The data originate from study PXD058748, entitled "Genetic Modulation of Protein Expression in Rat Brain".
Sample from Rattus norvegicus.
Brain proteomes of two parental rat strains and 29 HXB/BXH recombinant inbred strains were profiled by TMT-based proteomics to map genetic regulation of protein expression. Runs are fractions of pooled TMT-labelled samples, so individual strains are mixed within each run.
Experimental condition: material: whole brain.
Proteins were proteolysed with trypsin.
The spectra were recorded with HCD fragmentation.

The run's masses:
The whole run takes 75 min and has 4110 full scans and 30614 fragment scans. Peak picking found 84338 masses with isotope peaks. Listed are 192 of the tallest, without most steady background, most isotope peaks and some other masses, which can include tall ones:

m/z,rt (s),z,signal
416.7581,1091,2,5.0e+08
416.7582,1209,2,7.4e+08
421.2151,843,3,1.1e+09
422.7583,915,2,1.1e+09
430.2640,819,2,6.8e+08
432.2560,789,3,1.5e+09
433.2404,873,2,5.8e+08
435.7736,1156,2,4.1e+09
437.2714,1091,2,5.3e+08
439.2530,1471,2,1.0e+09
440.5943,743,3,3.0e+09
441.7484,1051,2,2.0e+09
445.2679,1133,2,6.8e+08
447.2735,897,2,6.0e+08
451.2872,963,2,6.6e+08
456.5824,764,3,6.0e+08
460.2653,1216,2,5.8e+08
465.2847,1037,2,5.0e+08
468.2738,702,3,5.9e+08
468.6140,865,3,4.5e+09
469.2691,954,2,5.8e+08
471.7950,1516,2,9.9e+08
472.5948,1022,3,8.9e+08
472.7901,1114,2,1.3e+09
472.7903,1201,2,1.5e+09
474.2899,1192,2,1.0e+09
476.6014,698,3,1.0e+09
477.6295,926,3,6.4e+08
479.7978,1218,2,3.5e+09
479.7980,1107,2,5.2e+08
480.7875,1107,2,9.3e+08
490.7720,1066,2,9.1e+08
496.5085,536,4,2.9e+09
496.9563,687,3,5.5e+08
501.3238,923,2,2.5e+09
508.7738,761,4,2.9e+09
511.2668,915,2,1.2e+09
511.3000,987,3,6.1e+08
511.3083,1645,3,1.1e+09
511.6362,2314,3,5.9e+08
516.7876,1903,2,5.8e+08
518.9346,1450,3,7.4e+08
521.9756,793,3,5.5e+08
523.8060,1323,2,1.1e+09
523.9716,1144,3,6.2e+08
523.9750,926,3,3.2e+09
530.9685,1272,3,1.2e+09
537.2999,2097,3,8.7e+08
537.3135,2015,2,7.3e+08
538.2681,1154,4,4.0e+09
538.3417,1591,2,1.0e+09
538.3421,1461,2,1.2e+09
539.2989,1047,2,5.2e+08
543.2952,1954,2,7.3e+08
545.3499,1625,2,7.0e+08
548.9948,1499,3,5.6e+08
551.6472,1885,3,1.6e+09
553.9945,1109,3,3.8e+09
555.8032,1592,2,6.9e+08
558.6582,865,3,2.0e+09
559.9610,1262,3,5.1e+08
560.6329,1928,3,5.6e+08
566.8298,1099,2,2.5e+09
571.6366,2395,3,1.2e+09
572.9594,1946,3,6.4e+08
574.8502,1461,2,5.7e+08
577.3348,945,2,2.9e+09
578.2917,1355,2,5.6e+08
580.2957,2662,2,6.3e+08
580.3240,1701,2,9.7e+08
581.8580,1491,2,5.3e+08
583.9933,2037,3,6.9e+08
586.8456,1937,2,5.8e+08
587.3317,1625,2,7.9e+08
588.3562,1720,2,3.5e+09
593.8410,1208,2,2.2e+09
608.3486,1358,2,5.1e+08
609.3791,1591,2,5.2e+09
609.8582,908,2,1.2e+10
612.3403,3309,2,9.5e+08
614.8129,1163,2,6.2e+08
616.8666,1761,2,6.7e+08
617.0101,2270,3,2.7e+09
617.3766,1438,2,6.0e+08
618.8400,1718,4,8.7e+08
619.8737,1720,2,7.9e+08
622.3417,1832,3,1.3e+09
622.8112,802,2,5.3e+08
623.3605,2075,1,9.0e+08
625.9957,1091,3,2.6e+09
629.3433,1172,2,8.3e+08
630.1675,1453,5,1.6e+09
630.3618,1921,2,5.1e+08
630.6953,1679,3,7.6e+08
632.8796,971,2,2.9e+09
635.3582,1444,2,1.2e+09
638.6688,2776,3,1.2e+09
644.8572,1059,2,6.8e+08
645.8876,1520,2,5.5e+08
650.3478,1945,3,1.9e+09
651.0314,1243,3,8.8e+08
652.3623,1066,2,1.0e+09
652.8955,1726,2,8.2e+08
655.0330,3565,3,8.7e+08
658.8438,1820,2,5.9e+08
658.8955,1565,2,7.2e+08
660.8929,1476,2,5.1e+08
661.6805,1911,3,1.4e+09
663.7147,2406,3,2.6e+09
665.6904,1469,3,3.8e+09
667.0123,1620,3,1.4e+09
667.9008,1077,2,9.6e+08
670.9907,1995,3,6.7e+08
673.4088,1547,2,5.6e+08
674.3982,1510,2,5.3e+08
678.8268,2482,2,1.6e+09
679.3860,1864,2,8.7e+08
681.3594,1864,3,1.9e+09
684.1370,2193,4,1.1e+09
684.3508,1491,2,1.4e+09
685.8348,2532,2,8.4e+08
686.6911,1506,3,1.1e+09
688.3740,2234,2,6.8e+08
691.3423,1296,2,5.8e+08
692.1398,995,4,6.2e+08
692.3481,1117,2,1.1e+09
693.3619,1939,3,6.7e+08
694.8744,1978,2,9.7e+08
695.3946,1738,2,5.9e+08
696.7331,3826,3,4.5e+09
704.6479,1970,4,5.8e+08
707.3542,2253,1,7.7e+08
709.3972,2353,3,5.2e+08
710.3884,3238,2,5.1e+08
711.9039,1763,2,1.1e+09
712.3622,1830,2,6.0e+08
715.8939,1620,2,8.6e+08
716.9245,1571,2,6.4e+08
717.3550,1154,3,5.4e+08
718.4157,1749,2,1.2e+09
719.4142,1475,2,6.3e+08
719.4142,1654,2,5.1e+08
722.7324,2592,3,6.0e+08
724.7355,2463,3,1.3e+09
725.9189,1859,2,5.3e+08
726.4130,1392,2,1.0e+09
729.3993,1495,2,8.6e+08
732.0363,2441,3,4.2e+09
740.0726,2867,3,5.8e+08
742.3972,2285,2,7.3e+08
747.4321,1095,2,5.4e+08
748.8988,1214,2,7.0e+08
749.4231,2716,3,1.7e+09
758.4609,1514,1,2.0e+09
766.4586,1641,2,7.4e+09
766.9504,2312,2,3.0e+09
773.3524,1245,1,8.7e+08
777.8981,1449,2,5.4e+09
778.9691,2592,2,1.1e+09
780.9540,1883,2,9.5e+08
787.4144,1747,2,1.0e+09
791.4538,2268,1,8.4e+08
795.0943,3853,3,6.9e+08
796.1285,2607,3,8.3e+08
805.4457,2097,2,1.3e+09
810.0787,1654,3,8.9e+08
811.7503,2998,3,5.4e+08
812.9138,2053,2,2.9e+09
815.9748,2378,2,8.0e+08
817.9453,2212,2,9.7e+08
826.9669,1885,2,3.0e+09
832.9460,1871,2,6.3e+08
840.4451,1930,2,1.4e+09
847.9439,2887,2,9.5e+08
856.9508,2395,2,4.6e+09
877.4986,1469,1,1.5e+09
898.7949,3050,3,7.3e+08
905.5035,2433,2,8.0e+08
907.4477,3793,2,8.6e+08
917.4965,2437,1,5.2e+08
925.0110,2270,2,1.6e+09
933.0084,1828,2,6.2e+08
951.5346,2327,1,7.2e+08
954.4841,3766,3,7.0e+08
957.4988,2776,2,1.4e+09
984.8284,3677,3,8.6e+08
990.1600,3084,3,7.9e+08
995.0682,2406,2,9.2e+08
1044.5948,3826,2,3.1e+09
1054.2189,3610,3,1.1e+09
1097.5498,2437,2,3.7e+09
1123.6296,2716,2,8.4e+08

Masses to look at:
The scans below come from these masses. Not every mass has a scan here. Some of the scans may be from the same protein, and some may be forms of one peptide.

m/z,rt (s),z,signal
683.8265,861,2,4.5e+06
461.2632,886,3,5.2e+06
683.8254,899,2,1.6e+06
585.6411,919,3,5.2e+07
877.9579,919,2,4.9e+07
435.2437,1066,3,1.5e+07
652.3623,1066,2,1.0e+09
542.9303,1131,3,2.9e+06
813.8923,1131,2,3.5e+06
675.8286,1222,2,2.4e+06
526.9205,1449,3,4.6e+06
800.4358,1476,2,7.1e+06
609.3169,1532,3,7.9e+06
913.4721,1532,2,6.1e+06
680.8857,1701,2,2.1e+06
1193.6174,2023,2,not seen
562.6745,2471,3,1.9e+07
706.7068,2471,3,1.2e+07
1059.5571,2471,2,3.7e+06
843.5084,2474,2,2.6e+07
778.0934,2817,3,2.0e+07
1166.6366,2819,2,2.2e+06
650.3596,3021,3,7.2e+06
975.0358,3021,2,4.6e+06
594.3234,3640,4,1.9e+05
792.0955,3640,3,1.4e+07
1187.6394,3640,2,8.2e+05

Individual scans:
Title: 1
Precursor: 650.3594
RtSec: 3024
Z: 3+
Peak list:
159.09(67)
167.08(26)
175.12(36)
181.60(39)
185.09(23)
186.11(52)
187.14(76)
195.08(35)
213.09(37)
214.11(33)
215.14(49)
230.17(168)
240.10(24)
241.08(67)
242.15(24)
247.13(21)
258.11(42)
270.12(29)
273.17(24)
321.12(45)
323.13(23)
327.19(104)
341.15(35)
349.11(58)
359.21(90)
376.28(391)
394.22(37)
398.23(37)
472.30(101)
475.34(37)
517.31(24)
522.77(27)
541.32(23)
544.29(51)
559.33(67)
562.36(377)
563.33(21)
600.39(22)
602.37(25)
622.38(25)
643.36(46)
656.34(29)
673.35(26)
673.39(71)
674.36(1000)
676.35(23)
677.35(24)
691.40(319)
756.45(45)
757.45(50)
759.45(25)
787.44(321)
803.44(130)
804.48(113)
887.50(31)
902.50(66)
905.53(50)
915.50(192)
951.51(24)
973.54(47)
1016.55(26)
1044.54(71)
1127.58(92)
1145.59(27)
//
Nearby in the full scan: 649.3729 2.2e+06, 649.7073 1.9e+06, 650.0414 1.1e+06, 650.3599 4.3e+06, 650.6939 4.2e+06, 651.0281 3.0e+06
Call: [TMT6plex]-EISDLQETIEWK[TMT6plex] (confident)
From: LRR binding FLII interacting protein 1 (Lrrfip1, A0A8I6A6Y5)
Matched peaks: 674.36 is b4, 376.28 is y1, 562.36 is y2, 787.44 is b5, 691.40 is y3, 915.50 is b6, 230.17 is intact tag, 804.48 is y4, 472.30 is b2, 1127.58 is b8-H2O, 359.21 is b1, 187.14 is internal TI-CO, 673.39 is y3-H2O, 1044.54 is b7, 559.33 is b3, 159.09 is imm(W), 905.53 is y5, 215.14 is internal TI, 258.11 is internal QE, 887.50 is a6, 656.34 is b4-H2O, 1145.59 is b8, 1016.55 is y6-H2O, 759.45 is a5, 240.10 is internal QE-H2O, 242.15 is internal LQ, 273.17 is y2-NH3²⁺, 541.32 is b3-H2O

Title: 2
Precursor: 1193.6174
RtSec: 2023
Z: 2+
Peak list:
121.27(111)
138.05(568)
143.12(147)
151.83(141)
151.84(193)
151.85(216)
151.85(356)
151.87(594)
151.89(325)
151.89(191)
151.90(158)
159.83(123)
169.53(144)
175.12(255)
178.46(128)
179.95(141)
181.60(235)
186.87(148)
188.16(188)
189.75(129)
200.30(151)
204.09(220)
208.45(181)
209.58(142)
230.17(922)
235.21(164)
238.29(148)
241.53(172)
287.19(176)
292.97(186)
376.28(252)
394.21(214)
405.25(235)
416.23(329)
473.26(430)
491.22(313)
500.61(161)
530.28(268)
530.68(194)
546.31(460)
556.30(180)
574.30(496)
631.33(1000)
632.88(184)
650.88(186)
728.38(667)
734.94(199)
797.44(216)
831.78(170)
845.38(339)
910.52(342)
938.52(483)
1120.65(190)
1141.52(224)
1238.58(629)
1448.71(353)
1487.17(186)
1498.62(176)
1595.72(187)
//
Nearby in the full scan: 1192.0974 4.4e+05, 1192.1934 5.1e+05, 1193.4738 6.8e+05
Call: [TMT6plex]-GEGTGPPLPLPPAQPGAESGGDR (confident)
From: ATPase family AAA domain-containing protein 3A (Atad3a, Q3KRE0)
Matched peaks: 631.33 is b5, 230.17 is intact tag, 728.38 is b6, 1238.58 is y13, 574.30 is b4, 938.52 is b8, 546.31 is a4, 473.26 is b3, 1448.71 is y15, 910.52 is a8, 845.38 is y9, 416.23 is b2, 491.22 is y5, 175.12 is y1, 405.25 is internal PPLP, 1141.52 is y12, 394.21 is internal PPAQ, 556.30 is b4-H2O, 287.19 is b1

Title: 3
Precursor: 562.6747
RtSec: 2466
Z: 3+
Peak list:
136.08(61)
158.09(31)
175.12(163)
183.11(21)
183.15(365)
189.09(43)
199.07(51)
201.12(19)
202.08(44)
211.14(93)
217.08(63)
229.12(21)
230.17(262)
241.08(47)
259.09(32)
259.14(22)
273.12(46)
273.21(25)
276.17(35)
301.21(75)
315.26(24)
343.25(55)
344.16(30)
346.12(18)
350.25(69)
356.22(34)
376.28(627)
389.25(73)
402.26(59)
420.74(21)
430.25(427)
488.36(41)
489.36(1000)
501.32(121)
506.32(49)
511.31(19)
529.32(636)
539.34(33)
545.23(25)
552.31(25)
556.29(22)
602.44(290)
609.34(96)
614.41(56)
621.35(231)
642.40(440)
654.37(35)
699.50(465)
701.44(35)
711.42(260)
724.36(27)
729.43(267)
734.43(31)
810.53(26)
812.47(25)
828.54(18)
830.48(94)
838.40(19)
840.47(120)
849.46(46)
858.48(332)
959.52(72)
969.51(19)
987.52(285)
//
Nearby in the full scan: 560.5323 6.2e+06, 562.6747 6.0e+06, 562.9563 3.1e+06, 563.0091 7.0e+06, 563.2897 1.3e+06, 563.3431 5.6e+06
Call: [TMT6plex]-AEVLSEEPILK[TMT6plex] (confident)
From: eIF5-mimic protein 2 (Bzw1, Q6P7P5)
Matched peaks: 489.36 is y2, 529.32 is b3, 376.28 is y1, 699.50 is y4, 642.40 is b4, 430.25 is b2, 183.15 is internal PI-CO, 858.48 is b6, 602.44 is y3, 987.52 is b7, 729.43 is b5, 230.17 is intact tag, 711.42 is b5-H2O, 501.32 is a3, 840.47 is b6-H2O, 830.48 is a6, 211.14 is internal PI, 301.21 is b1, 959.52 is a7, 350.25 is y4²⁺, 217.08 is internal SE, 402.26 is a2, 614.41 is a4, 199.07 is internal SE-H2O, 241.08 is internal EE-H2O, 189.09 is internal SE-CO, 701.44 is a5, 259.09 is internal EE, 810.53 is y5-H2O, 273.21 is a1, 183.11 is internal LS-H2O, 229.12 is internal EV, 201.12 is internal LS, 969.51 is b7-H2O, 511.31 is b3-H2O, 346.12 is internal SEE, 828.54 is y5

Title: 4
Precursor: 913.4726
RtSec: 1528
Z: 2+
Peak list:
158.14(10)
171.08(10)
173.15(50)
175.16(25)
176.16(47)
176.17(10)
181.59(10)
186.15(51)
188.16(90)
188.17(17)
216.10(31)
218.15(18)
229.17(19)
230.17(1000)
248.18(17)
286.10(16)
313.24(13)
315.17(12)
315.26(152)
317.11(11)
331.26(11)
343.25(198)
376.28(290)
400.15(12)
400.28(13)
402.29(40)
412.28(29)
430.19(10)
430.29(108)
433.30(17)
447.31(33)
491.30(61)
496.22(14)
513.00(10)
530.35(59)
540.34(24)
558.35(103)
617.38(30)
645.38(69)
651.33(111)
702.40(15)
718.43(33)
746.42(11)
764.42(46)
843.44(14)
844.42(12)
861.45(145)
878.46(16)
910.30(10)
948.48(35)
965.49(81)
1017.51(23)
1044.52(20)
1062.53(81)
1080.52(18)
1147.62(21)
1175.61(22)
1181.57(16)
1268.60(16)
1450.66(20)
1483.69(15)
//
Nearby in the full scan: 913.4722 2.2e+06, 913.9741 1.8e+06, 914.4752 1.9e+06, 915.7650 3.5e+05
Call: [TMT6plex]-LSQSTDSNLC[Carbamidomethyl]DK[TMT6plex] (confident)
From: Armadillo repeat-containing protein 8 (Armc8, F1M943)
Matched peaks: 230.17 is intact tag, 376.28 is y1, 343.25 is b1, 315.26 is a1, 861.45 is b6, 651.33 is y3, 430.29 is b2, 558.35 is b3, 1062.53 is b8, 965.49 is y6, 645.38 is b4, 491.30 is y2, 530.35 is a3, 764.42 is y4, 402.29 is a2, 948.48 is b7, 718.43 is a5, 216.10 is internal SQ, 617.38 is a4, 412.28 is b2-H2O, 540.34 is b3-H2O, 1175.61 is b9, 1147.62 is a9, 1044.52 is b8-H2O, 1450.66 is b11, 1080.52 is y7, 1268.60 is y9, 1181.57 is y8, 878.46 is y5, 1483.69 is y11, 843.44 is b6-H2O, 315.17 is internal SNL, 317.11 is internal DSN, 746.42 is b5, 430.19 is internal DSNL

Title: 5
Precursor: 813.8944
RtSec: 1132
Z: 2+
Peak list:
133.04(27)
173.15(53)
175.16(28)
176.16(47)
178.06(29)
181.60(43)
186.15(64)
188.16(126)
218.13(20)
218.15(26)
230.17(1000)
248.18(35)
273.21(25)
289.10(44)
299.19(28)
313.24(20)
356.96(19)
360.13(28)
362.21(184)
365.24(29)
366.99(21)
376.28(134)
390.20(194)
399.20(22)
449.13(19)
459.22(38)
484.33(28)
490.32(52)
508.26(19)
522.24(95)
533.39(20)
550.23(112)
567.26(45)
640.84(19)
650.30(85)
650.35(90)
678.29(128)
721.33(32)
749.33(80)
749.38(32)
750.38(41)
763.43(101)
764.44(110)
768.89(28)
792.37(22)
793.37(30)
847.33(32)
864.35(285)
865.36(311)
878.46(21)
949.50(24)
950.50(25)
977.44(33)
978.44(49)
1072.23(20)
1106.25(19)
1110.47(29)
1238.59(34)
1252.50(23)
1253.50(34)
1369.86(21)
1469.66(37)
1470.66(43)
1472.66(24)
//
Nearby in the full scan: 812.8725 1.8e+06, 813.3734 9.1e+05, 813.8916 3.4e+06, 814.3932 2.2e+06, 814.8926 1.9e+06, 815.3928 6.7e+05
Call: [TMT6plex]-C[Carbamidomethyl]C[Carbamidomethyl]QADLC[Carbamidomethyl]NK[TMT6plex] (confident)
From: CD59 glycoprotein (Cd59, P27274)
Matched peaks: 230.17 is intact tag, 865.36 is b5 iso1, 864.35 is b5, 390.20 is b1, 362.21 is a1, 376.28 is y1, 678.29 is b3, 550.23 is b2, 763.43 is y4, 522.24 is a2, 650.35 is y3, 650.30 is a3, 749.33 is b4, 490.32 is y2, 977.44 is b6, 847.33 is b5-NH3, 721.33 is a4, 360.13 is internal C[Carbamidomethyl]QA, 133.04 is imm(C(cam)), 950.50 is y6 iso1, 949.50 is y6, 878.46 is y5

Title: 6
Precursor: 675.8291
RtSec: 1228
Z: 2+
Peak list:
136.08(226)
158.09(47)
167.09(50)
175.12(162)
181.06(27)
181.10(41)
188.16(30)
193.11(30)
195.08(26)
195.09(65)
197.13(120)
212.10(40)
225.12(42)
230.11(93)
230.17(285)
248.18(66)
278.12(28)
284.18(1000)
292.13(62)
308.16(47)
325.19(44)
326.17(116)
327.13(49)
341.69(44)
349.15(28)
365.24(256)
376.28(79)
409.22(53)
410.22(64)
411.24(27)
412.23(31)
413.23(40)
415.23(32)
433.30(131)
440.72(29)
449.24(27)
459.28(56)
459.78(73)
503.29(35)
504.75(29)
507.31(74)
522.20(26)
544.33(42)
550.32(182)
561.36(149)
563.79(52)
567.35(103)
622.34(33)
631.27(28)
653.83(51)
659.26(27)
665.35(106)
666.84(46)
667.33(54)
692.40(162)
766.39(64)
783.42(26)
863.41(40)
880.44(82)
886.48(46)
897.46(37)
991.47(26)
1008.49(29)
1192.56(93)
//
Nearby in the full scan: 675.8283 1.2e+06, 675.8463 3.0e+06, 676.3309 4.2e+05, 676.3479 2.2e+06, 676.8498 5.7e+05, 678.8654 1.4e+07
Call: [Acetyl]-MYQGHMQGK[TMT6plex] (confident)
From: PEX5-related protein (Pex5l, Q925N3)
Matched peaks: 230.17 is intact tag, 136.08 is imm(Y), 692.40 is y4, 561.36 is y3, 433.30 is y2, 376.28 is y1, 886.48 is y6, 544.33 is y3-NH3, 415.23 is y5²⁺, 631.27 is a5, 659.26 is b5, 522.20 is b4

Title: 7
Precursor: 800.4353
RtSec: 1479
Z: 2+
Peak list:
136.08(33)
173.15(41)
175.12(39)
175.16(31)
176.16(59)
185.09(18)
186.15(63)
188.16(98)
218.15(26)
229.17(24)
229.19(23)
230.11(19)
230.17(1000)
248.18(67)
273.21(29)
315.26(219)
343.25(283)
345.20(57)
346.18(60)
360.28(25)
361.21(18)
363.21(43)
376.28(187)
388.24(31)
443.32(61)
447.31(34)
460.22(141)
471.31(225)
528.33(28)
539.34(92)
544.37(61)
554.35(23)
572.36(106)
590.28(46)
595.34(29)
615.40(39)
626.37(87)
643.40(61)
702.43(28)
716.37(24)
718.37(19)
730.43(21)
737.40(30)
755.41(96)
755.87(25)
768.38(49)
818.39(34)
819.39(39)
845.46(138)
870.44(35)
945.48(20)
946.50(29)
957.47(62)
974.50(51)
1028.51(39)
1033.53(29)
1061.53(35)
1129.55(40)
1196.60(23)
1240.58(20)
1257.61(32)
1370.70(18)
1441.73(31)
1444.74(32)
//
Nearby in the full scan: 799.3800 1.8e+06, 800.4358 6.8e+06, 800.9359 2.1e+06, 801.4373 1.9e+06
Call: [TMT6plex]-LQTASDESYK[TMT6plex] (confident)
From: Spectrin alpha chain, non-erythrocytic 1 (Sptan1, P16086)
Matched peaks: 230.17 is intact tag, 343.25 is b1, 471.31 is b2, 315.26 is a1, 376.28 is y1, 845.46 is b6, 572.36 is b3, 755.41 is y4, 539.34 is y2, 626.37 is y3, 957.47 is y6, 544.37 is a3, 443.32 is a2, 643.40 is b4, 974.50 is b7, 1129.55 is y8, 1028.51 is y7, 615.40 is a4, 870.44 is y5, 1061.53 is b8, 136.08 is imm(Y), 1257.61 is y9, 737.40 is y4-H2O, 1033.53 is a8, 702.43 is a5, 554.35 is b3-H2O, 730.43 is b5, 1240.58 is y9-NH3, 230.11 is internal QT

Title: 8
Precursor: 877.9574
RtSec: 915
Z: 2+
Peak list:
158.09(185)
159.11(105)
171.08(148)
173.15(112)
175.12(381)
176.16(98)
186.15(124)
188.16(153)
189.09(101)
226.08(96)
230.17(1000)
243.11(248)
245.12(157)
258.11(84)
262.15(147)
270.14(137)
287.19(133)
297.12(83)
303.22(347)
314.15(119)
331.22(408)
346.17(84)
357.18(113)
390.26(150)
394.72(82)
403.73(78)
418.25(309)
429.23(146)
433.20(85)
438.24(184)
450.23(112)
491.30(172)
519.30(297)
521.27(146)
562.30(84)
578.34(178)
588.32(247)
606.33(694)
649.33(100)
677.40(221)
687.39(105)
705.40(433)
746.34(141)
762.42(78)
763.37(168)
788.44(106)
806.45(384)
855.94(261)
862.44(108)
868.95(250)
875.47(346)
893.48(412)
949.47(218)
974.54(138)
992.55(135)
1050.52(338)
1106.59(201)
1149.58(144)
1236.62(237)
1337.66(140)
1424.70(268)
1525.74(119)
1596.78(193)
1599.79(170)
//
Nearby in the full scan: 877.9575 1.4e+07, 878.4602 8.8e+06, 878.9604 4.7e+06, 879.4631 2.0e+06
Call: [TMT6plex]-TSTSVTSVNQASTSR (confident)
From: Gamma-aminobutyric acid type B receptor subunit 2 (Gabbr2, O88871)
Matched peaks: 230.17 is intact tag, 606.33 is b4, 705.40 is b5, 893.48 is b7, 331.22 is b1, 806.45 is b6, 175.12 is y1, 303.22 is a1, 875.47 is b7-H2O, 1050.52 is y10, 418.25 is b2, 519.30 is b3, 1424.70 is y14, 868.95 is p-H2O²⁺, 243.11 is internal NQ, 588.32 is b4-H2O, 1236.62 is y12, 677.40 is a5, 949.47 is y9, 1106.59 is b9, 158.09 is y1-NH3, 578.34 is a4, 491.30 is a3, 763.37 is y7, 245.12 is y2-NH3, 390.26 is a2, 171.08 is internal ST-H2O, 262.15 is y2, 521.27 is y5, 1149.58 is y11, 746.34 is y7-NH3, 1337.66 is y13, 974.54 is b8-H2O, 992.55 is b8, 314.15 is internal NQA, 450.23 is y4, 862.44 is y8, 788.44 is b6-H2O, 687.39 is b5-H2O, 189.09 is internal ST, 649.33 is y6, 433.20 is y4-NH3, 346.17 is y3-NH3

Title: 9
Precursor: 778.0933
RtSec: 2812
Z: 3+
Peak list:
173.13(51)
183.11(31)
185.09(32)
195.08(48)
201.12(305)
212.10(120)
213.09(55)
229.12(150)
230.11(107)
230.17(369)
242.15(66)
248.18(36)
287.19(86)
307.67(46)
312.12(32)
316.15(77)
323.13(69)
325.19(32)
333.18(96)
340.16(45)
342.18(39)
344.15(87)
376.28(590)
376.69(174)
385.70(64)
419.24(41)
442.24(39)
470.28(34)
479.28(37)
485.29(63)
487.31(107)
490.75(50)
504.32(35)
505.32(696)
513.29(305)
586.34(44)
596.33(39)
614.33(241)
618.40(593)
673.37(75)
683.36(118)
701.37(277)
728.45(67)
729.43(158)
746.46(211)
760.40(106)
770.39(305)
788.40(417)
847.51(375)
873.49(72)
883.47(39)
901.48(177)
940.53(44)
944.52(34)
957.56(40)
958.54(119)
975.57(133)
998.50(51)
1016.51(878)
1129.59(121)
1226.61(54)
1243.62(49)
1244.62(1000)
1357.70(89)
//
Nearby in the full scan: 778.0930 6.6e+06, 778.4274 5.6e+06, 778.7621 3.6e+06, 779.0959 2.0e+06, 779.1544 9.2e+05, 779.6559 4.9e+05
Call: [TMT6plex]-GPETSSLDLDIQTQLEK[TMT6plex] (confident)
From: PEX5-related protein (Pex5l, Q925N3)
Matched peaks: 1244.62 is b10, 1016.51 is b8, 505.32 is y2, 618.40 is y3, 376.28 is y1, 788.40 is b6, 847.51 is y5, 230.17 is intact tag, 201.12 is internal SL, 770.39 is b6-H2O, 513.29 is b3, 701.37 is b5, 614.33 is b4, 746.46 is y4, 901.48 is b7, 729.43 is y4-NH3, 229.12 is internal LD, 975.57 is y6, 1129.59 is b9, 212.10 is internal QT-H2O, 958.54 is y6-NH3, 683.36 is b5-H2O, 230.11 is internal QT, 487.31 is y2-H2O, 760.40 is a6, 1357.70 is b11, 344.15 is internal DLD, 287.19 is b1, 316.15 is internal SLD, 673.37 is a5, 873.49 is a7, 728.45 is y4-H2O, 242.15 is internal IQ, 485.29 is a3, 1226.61 is b10-H2O, 173.13 is internal SL-CO, 998.50 is b8-H2O, 586.34 is a4, 957.56 is y6-H2O, 883.47 is b7-H2O, 596.33 is b4-H2O, 479.28 is y6-H2O²⁺, 183.11 is internal SL-H2O

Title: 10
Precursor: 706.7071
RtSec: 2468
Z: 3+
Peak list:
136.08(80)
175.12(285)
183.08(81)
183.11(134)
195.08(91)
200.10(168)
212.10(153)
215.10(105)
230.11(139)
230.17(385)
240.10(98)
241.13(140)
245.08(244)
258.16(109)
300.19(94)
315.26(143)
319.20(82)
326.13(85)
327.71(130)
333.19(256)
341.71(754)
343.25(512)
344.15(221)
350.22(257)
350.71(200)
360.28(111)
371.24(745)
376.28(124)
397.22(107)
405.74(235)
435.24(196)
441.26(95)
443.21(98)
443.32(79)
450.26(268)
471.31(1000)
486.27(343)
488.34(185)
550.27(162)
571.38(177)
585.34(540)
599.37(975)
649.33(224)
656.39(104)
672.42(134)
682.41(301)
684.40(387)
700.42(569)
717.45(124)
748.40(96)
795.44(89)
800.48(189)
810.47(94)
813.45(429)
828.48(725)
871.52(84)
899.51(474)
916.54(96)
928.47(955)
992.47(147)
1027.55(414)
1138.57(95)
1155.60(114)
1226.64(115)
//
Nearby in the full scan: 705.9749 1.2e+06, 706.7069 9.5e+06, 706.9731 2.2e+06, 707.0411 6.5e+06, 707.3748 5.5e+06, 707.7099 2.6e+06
Call: [TMT6plex]-LQQTQAQVDEVVDIM[Oxidation]R (confident)
From: Vesicle-associated membrane protein 2 (Vamp2, P63045)
Matched peaks: 471.31 is b2, 599.37 is b3, 928.47 is y8-CH4SO, 371.24 is y3-CH4SO, 828.48 is b5, 700.42 is b4, 585.34 is y5-CH4SO, 343.25 is b1, 899.51 is b6, 813.45 is y7-CH4SO, 1027.55 is y9-CH4SO, 684.40 is y6-CH4SO, 230.17 is intact tag, 486.27 is y4-CH4SO, 682.41 is b4-H2O, 175.12 is y1, 649.33 is y5, 344.15 is internal VDE, 435.24 is y3, 800.48 is a5, 571.38 is a3, 550.27 is y4, 992.47 is y8, 315.26 is a1, 672.42 is a4, 1226.64 is y11-CH4SO, 1155.60 is y10-CH4SO, 258.16 is y2-CH4SO, 443.21 is internal VDEV, 748.40 is y6, 810.47 is b5-H2O, 326.13 is internal VDE-H2O, 871.52 is a6, 443.32 is a2

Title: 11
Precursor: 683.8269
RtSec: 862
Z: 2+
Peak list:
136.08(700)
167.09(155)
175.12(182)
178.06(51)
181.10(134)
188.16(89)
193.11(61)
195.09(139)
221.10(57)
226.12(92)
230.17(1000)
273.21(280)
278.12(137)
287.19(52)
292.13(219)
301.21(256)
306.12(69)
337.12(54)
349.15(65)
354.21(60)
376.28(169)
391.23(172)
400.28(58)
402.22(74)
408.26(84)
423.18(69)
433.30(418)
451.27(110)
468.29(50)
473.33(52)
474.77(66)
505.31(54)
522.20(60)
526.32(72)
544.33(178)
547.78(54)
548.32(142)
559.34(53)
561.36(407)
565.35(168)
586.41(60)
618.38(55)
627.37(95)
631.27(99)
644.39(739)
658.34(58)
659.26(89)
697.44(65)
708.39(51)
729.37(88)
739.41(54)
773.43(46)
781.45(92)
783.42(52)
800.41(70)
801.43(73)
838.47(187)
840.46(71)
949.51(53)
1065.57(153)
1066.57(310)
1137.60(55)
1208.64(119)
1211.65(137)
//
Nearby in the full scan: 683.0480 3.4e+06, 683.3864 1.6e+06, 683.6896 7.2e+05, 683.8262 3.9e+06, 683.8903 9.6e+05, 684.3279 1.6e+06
Compared with scan 6, this peptide measures about 16.00 Da heavier. Shared peaks include scan 6's b4, b5, y1, y2 and y3. Moved by the same mass: that scan's y4 to 708.39.
Call: [Acetyl]-MYQGHM[Oxidation]QGK[TMT6plex] (confident)
From: PEX5-related protein (Pex5l, Q925N3)
Matched peaks: 230.17 is intact tag, 644.39 is y4-CH4SO, 136.08 is imm(Y), 433.30 is y2, 561.36 is y3, 838.47 is y6-CH4SO, 544.33 is y3-NH3, 376.28 is y1, 631.27 is a5, 781.45 is y5-CH4SO, 659.26 is b5, 349.15 is internal YQG, 522.20 is b4, 337.12 is b2, 708.39 is y4

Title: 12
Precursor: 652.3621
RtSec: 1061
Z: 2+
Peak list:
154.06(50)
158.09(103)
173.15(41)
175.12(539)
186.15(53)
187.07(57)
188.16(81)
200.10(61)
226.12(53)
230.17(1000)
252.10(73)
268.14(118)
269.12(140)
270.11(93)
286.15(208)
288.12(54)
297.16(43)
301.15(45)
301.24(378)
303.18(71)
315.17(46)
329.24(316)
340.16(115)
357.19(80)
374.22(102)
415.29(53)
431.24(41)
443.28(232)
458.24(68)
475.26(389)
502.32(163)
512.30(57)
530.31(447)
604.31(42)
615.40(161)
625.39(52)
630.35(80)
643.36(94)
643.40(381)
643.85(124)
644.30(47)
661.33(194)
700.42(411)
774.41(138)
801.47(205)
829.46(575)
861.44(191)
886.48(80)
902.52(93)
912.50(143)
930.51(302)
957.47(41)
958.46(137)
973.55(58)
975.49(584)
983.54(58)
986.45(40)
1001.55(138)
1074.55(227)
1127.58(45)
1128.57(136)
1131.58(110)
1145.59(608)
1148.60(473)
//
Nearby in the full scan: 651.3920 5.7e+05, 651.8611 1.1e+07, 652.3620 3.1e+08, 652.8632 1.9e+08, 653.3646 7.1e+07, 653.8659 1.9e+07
Call: [TMT6plex]-VNSLGETAQR (confident)
From: Spectrin alpha chain, non-erythrocytic 1 (Sptan1, P16086)
Matched peaks: 230.17 is intact tag, 975.49 is y9, 829.46 is b6, 175.12 is y1, 530.31 is b3, 700.42 is b5, 475.26 is y4, 643.40 is b4, 301.24 is a1, 329.24 is b1, 930.51 is b7, 443.28 is b2, 286.15 is y2-NH3, 801.47 is a6, 661.33 is y6, 861.44 is y8, 502.32 is a3, 615.40 is a4, 912.50 is b7-H2O, 1001.55 is b8, 774.41 is y7, 958.46 is y9-NH3, 643.85 is p-NH3²⁺, 158.09 is y1-NH3, 374.22 is y3, 643.36 is p-H2O²⁺, 270.11 is internal GET-H2O, 902.52 is a7, 357.19 is y3-NH3, 303.18 is y2, 458.24 is y4-NH3, 200.10 is internal AQ, 983.54 is b8-H2O, 973.55 is a8, 512.30 is b3-H2O, 187.07 is internal GE, 288.12 is internal GET, 415.29 is a2, 625.39 is b4-H2O, 644.30 is y6-NH3, 315.17 is internal NSL, 301.15 is internal TAQ, 297.16 is internal NSL-H2O, 604.31 is y5, 957.47 is y9-H2O

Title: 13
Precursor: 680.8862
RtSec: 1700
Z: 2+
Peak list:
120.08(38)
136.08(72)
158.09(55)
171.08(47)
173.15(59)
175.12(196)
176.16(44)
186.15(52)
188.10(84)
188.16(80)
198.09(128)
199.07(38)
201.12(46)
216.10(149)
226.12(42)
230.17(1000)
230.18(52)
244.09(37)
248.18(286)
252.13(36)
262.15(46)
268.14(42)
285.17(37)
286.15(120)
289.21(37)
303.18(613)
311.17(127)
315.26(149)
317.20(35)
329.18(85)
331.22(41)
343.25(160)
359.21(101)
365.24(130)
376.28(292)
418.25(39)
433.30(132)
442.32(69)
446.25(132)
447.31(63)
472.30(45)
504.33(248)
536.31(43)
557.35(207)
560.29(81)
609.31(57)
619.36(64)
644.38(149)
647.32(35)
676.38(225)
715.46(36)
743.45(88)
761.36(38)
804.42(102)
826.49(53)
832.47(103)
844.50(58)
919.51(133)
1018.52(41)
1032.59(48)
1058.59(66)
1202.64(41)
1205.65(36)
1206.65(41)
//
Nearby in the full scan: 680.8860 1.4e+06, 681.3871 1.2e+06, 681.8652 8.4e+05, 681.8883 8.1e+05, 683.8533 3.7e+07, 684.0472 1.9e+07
Call: [TMT6plex]-LVDSVTVDQR (confident)
From: Ring finger protein 213 (Rnf213, A0A8I6AKP6)
Matched peaks: 230.17 is intact tag, 303.18 is y2, 557.35 is b3, 175.12 is y1, 343.25 is b1, 315.26 is a1, 644.38 is b4, 286.15 is y2-NH3, 804.42 is y7, 743.45 is b5, 442.32 is b2, 1058.59 is b8, 844.50 is b6, 158.09 is y1-NH3, 826.49 is b6-H2O, 1018.52 is y9, 285.17 is y2-H2O, 715.46 is a5

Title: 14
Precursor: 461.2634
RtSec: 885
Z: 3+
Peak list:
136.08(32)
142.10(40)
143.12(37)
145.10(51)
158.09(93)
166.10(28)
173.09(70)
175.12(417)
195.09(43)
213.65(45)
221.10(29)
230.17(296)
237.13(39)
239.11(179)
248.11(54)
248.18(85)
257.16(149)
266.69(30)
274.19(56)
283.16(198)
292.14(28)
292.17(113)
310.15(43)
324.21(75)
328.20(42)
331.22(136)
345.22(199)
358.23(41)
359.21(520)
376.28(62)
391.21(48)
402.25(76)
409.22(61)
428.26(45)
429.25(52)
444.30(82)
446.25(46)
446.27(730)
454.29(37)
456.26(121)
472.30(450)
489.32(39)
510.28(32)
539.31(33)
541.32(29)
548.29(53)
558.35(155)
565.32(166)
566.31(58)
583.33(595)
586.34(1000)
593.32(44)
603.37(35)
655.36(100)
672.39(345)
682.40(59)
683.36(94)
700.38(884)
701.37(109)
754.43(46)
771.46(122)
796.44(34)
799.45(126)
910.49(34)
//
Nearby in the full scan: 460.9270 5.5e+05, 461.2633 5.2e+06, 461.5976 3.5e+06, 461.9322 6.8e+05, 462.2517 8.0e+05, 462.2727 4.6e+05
Call: [TMT6plex]-ELNNVHTAVR (confident)
From: Vezatin (Vezt, Q5XI52)
Matched peaks: 586.34 is b3, 700.38 is b4, 446.27 is y4, 583.33 is y5, 359.21 is b1, 472.30 is b2, 175.12 is y1, 672.39 is a4, 230.17 is intact tag, 345.22 is y3, 283.16 is y5-H2O²⁺, 239.11 is internal HT, 565.32 is y5-H2O, 558.35 is a3, 257.16 is y2-NH3, 331.22 is a1, 799.45 is b5, 771.46 is a5, 292.17 is y5²⁺, 683.36 is b4-NH3, 158.09 is y1-NH3, 444.30 is a2, 173.09 is internal TA, 409.22 is internal VHTA, 682.40 is y6, 566.31 is y5-NH3, 274.19 is y2, 429.25 is y4-NH3, 145.10 is internal TA-CO, 428.26 is y4-H2O, 310.15 is internal HTA, 328.20 is y3-NH3, 237.13 is internal VH, 454.29 is b2-H2O, 910.49 is y8, 796.44 is y7, 510.28 is b7-H2O²⁺, 221.10 is internal HT-H2O, 292.14 is internal HTA-H2O

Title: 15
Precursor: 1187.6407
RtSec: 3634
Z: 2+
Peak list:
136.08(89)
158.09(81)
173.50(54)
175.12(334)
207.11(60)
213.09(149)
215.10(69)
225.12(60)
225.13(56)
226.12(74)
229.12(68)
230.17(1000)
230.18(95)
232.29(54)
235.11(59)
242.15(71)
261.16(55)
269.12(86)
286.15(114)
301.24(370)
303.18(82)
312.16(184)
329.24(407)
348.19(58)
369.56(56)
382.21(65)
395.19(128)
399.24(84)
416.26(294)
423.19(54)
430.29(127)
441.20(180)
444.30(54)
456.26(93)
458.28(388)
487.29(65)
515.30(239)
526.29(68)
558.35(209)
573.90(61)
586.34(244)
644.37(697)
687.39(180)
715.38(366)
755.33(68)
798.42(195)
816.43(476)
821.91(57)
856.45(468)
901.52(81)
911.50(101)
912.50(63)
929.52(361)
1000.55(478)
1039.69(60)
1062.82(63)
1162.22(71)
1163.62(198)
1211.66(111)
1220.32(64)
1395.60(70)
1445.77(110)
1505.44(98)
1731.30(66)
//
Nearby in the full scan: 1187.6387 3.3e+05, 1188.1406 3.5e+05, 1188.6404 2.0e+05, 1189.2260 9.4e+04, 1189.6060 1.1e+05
Call: [TMT6plex]-VEGAETLAYLIEPDVELQR (confident)
From: Armadillo repeat-containing protein 8 (Armc8, F1M943)
Matched peaks: 230.17 is intact tag, 644.37 is y5, 1000.55 is b8, 816.43 is b6, 856.45 is y7, 329.24 is b1, 458.28 is b2, 301.24 is a1, 715.38 is b5, 929.52 is b7, 175.12 is y1, 416.26 is y3, 586.34 is b4, 515.30 is b3, 558.35 is a4, 1163.62 is b9, 798.42 is b6-H2O, 312.16 is internal PDV, 687.39 is a5, 441.20 is internal EPDV, 213.09 is internal PD, 430.29 is a2, 286.15 is y2-NH3, 1211.66 is y10, 1445.77 is y12, 911.50 is b7-H2O, 136.08 is imm(Y), 399.24 is y3-NH3, 303.18 is y2, 158.09 is y1-NH3, 901.52 is a7, 242.15 is internal LQ, 215.10 is internal DV, 229.12 is internal VE, 207.11 is internal AY-CO, 235.11 is internal AY, 348.19 is internal LAY

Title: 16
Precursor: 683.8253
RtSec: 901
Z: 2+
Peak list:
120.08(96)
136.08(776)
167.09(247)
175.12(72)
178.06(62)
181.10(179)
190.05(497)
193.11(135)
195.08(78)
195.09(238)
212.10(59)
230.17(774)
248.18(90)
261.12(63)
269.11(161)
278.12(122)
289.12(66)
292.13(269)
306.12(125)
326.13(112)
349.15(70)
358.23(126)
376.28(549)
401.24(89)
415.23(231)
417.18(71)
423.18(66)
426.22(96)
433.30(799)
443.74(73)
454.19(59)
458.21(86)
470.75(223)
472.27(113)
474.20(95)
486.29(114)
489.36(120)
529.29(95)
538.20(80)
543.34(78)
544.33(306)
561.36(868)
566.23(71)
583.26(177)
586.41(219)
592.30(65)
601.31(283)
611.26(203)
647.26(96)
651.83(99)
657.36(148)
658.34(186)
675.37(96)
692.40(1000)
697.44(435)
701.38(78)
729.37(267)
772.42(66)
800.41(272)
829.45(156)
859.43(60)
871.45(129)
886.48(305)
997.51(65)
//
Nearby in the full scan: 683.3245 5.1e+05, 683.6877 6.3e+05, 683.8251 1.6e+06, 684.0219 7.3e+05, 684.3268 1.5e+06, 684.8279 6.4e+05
Same precursor as scan 11. A modification may sit on another residue here, which would move the fragments between the two sites. Shared peaks include that scan's y1, y2 and y3.
Call: [Acetyl]-M[Oxidation]YQGHMQGK[TMT6plex] (confident)
From: PEX5-related protein (Pex5l, Q925N3)
Matched peaks: 692.40 is y4, 561.36 is y3, 433.30 is y2, 136.08 is imm(Y), 230.17 is intact tag, 376.28 is y1, 190.05 is b1, 544.33 is y3-NH3, 886.48 is y6, 292.13 is internal YQ, 167.09 is internal GH-CO, 195.09 is internal GH, 415.23 is y5²⁺, 611.26 is b5-CH4SO, 269.11 is internal HM, 829.45 is y5, 326.13 is internal GHM, 651.83 is p-CH4SO²⁺, 675.37 is y4-NH3, 474.20 is b4-CH4SO, 538.20 is b4, 543.34 is y3-H2O, 443.74 is y6²⁺, 417.18 is b3-CH4SO, 349.15 is internal YQG, 289.12 is b2-CH4SO, 997.51 is y7-NH3, 454.19 is internal QGHM

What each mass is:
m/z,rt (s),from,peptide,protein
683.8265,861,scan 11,[Acetyl]-MYQGHM[Oxidation]QGK[TMT6plex],Pex5l
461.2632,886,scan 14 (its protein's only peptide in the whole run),[TMT6plex]-ELNNVHTAVR,Vezt (rests on one peptide)
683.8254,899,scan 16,[Acetyl]-M[Oxidation]YQGHMQGK[TMT6plex],Pex5l
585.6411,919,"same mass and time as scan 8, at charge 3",[TMT6plex]-TSTSVTSVNQASTSR,Gabbr2
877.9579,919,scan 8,[TMT6plex]-TSTSVTSVNQASTSR,Gabbr2
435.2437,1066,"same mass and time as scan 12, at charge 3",[TMT6plex]-VNSLGETAQR,Sptan1
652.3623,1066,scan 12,[TMT6plex]-VNSLGETAQR,Sptan1
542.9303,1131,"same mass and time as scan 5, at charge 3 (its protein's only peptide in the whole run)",[TMT6plex]-C[Carbamidomethyl]C[Carbamidomethyl]QADLC[Carbamidomethyl]NK[TMT6plex],Cd59 (rests on one peptide)
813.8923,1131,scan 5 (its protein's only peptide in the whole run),[TMT6plex]-C[Carbamidomethyl]C[Carbamidomethyl]QADLC[Carbamidomethyl]NK[TMT6plex],Cd59 (rests on one peptide)
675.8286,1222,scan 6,[Acetyl]-MYQGHMQGK[TMT6plex],Pex5l
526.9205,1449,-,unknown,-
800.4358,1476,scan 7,[TMT6plex]-LQTASDESYK[TMT6plex],Sptan1
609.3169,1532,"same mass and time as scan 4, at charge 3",[TMT6plex]-LSQSTDSNLC[Carbamidomethyl]DK[TMT6plex],Armc8
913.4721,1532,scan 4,[TMT6plex]-LSQSTDSNLC[Carbamidomethyl]DK[TMT6plex],Armc8
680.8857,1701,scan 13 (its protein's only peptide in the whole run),[TMT6plex]-LVDSVTVDQR,Rnf213 (rests on one peptide)
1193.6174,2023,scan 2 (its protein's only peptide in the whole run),[TMT6plex]-GEGTGPPLPLPPAQPGAESGGDR,Atad3a (rests on one peptide)
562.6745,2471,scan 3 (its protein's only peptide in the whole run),[TMT6plex]-AEVLSEEPILK[TMT6plex],Bzw1 (rests on one peptide)
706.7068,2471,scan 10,[TMT6plex]-LQQTQAQVDEVVDIM[Oxidation]R,Vamp2
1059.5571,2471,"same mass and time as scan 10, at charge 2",[TMT6plex]-LQQTQAQVDEVVDIM[Oxidation]R,Vamp2
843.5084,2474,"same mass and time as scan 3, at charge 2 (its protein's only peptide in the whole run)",[TMT6plex]-AEVLSEEPILK[TMT6plex],Bzw1 (rests on one peptide)
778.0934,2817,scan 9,[TMT6plex]-GPETSSLDLDIQTQLEK[TMT6plex],Pex5l
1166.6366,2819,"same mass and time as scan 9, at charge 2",[TMT6plex]-GPETSSLDLDIQTQLEK[TMT6plex],Pex5l
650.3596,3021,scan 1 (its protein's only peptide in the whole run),[TMT6plex]-EISDLQETIEWK[TMT6plex],Lrrfip1 (rests on one peptide)
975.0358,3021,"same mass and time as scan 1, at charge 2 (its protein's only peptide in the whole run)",[TMT6plex]-EISDLQETIEWK[TMT6plex],Lrrfip1 (rests on one peptide)
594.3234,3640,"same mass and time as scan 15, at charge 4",[TMT6plex]-VEGAETLAYLIEPDVELQR,Armc8
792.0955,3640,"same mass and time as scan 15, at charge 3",[TMT6plex]-VEGAETLAYLIEPDVELQR,Armc8
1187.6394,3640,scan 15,[TMT6plex]-VEGAETLAYLIEPDVELQR,Armc8

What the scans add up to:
- Scans 4 and 15: 2 peptides of Armadillo repeat-containing protein 8 (Armc8, F1M943). These scans cover residues 298-316 and 652-663 of its 673 residues.
- Scans 6, 9, 11 and 16: 2 peptides of PEX5-related protein (Pex5l, Q925N3). These scans cover residues 1-9 and 136-152 of its 602 residues.
- Scans 7 and 12: 2 peptides of Spectrin alpha chain, non-erythrocytic 1 (Sptan1, P16086). These scans cover residues 1289-1298 and 1571-1580 of its 2472 residues.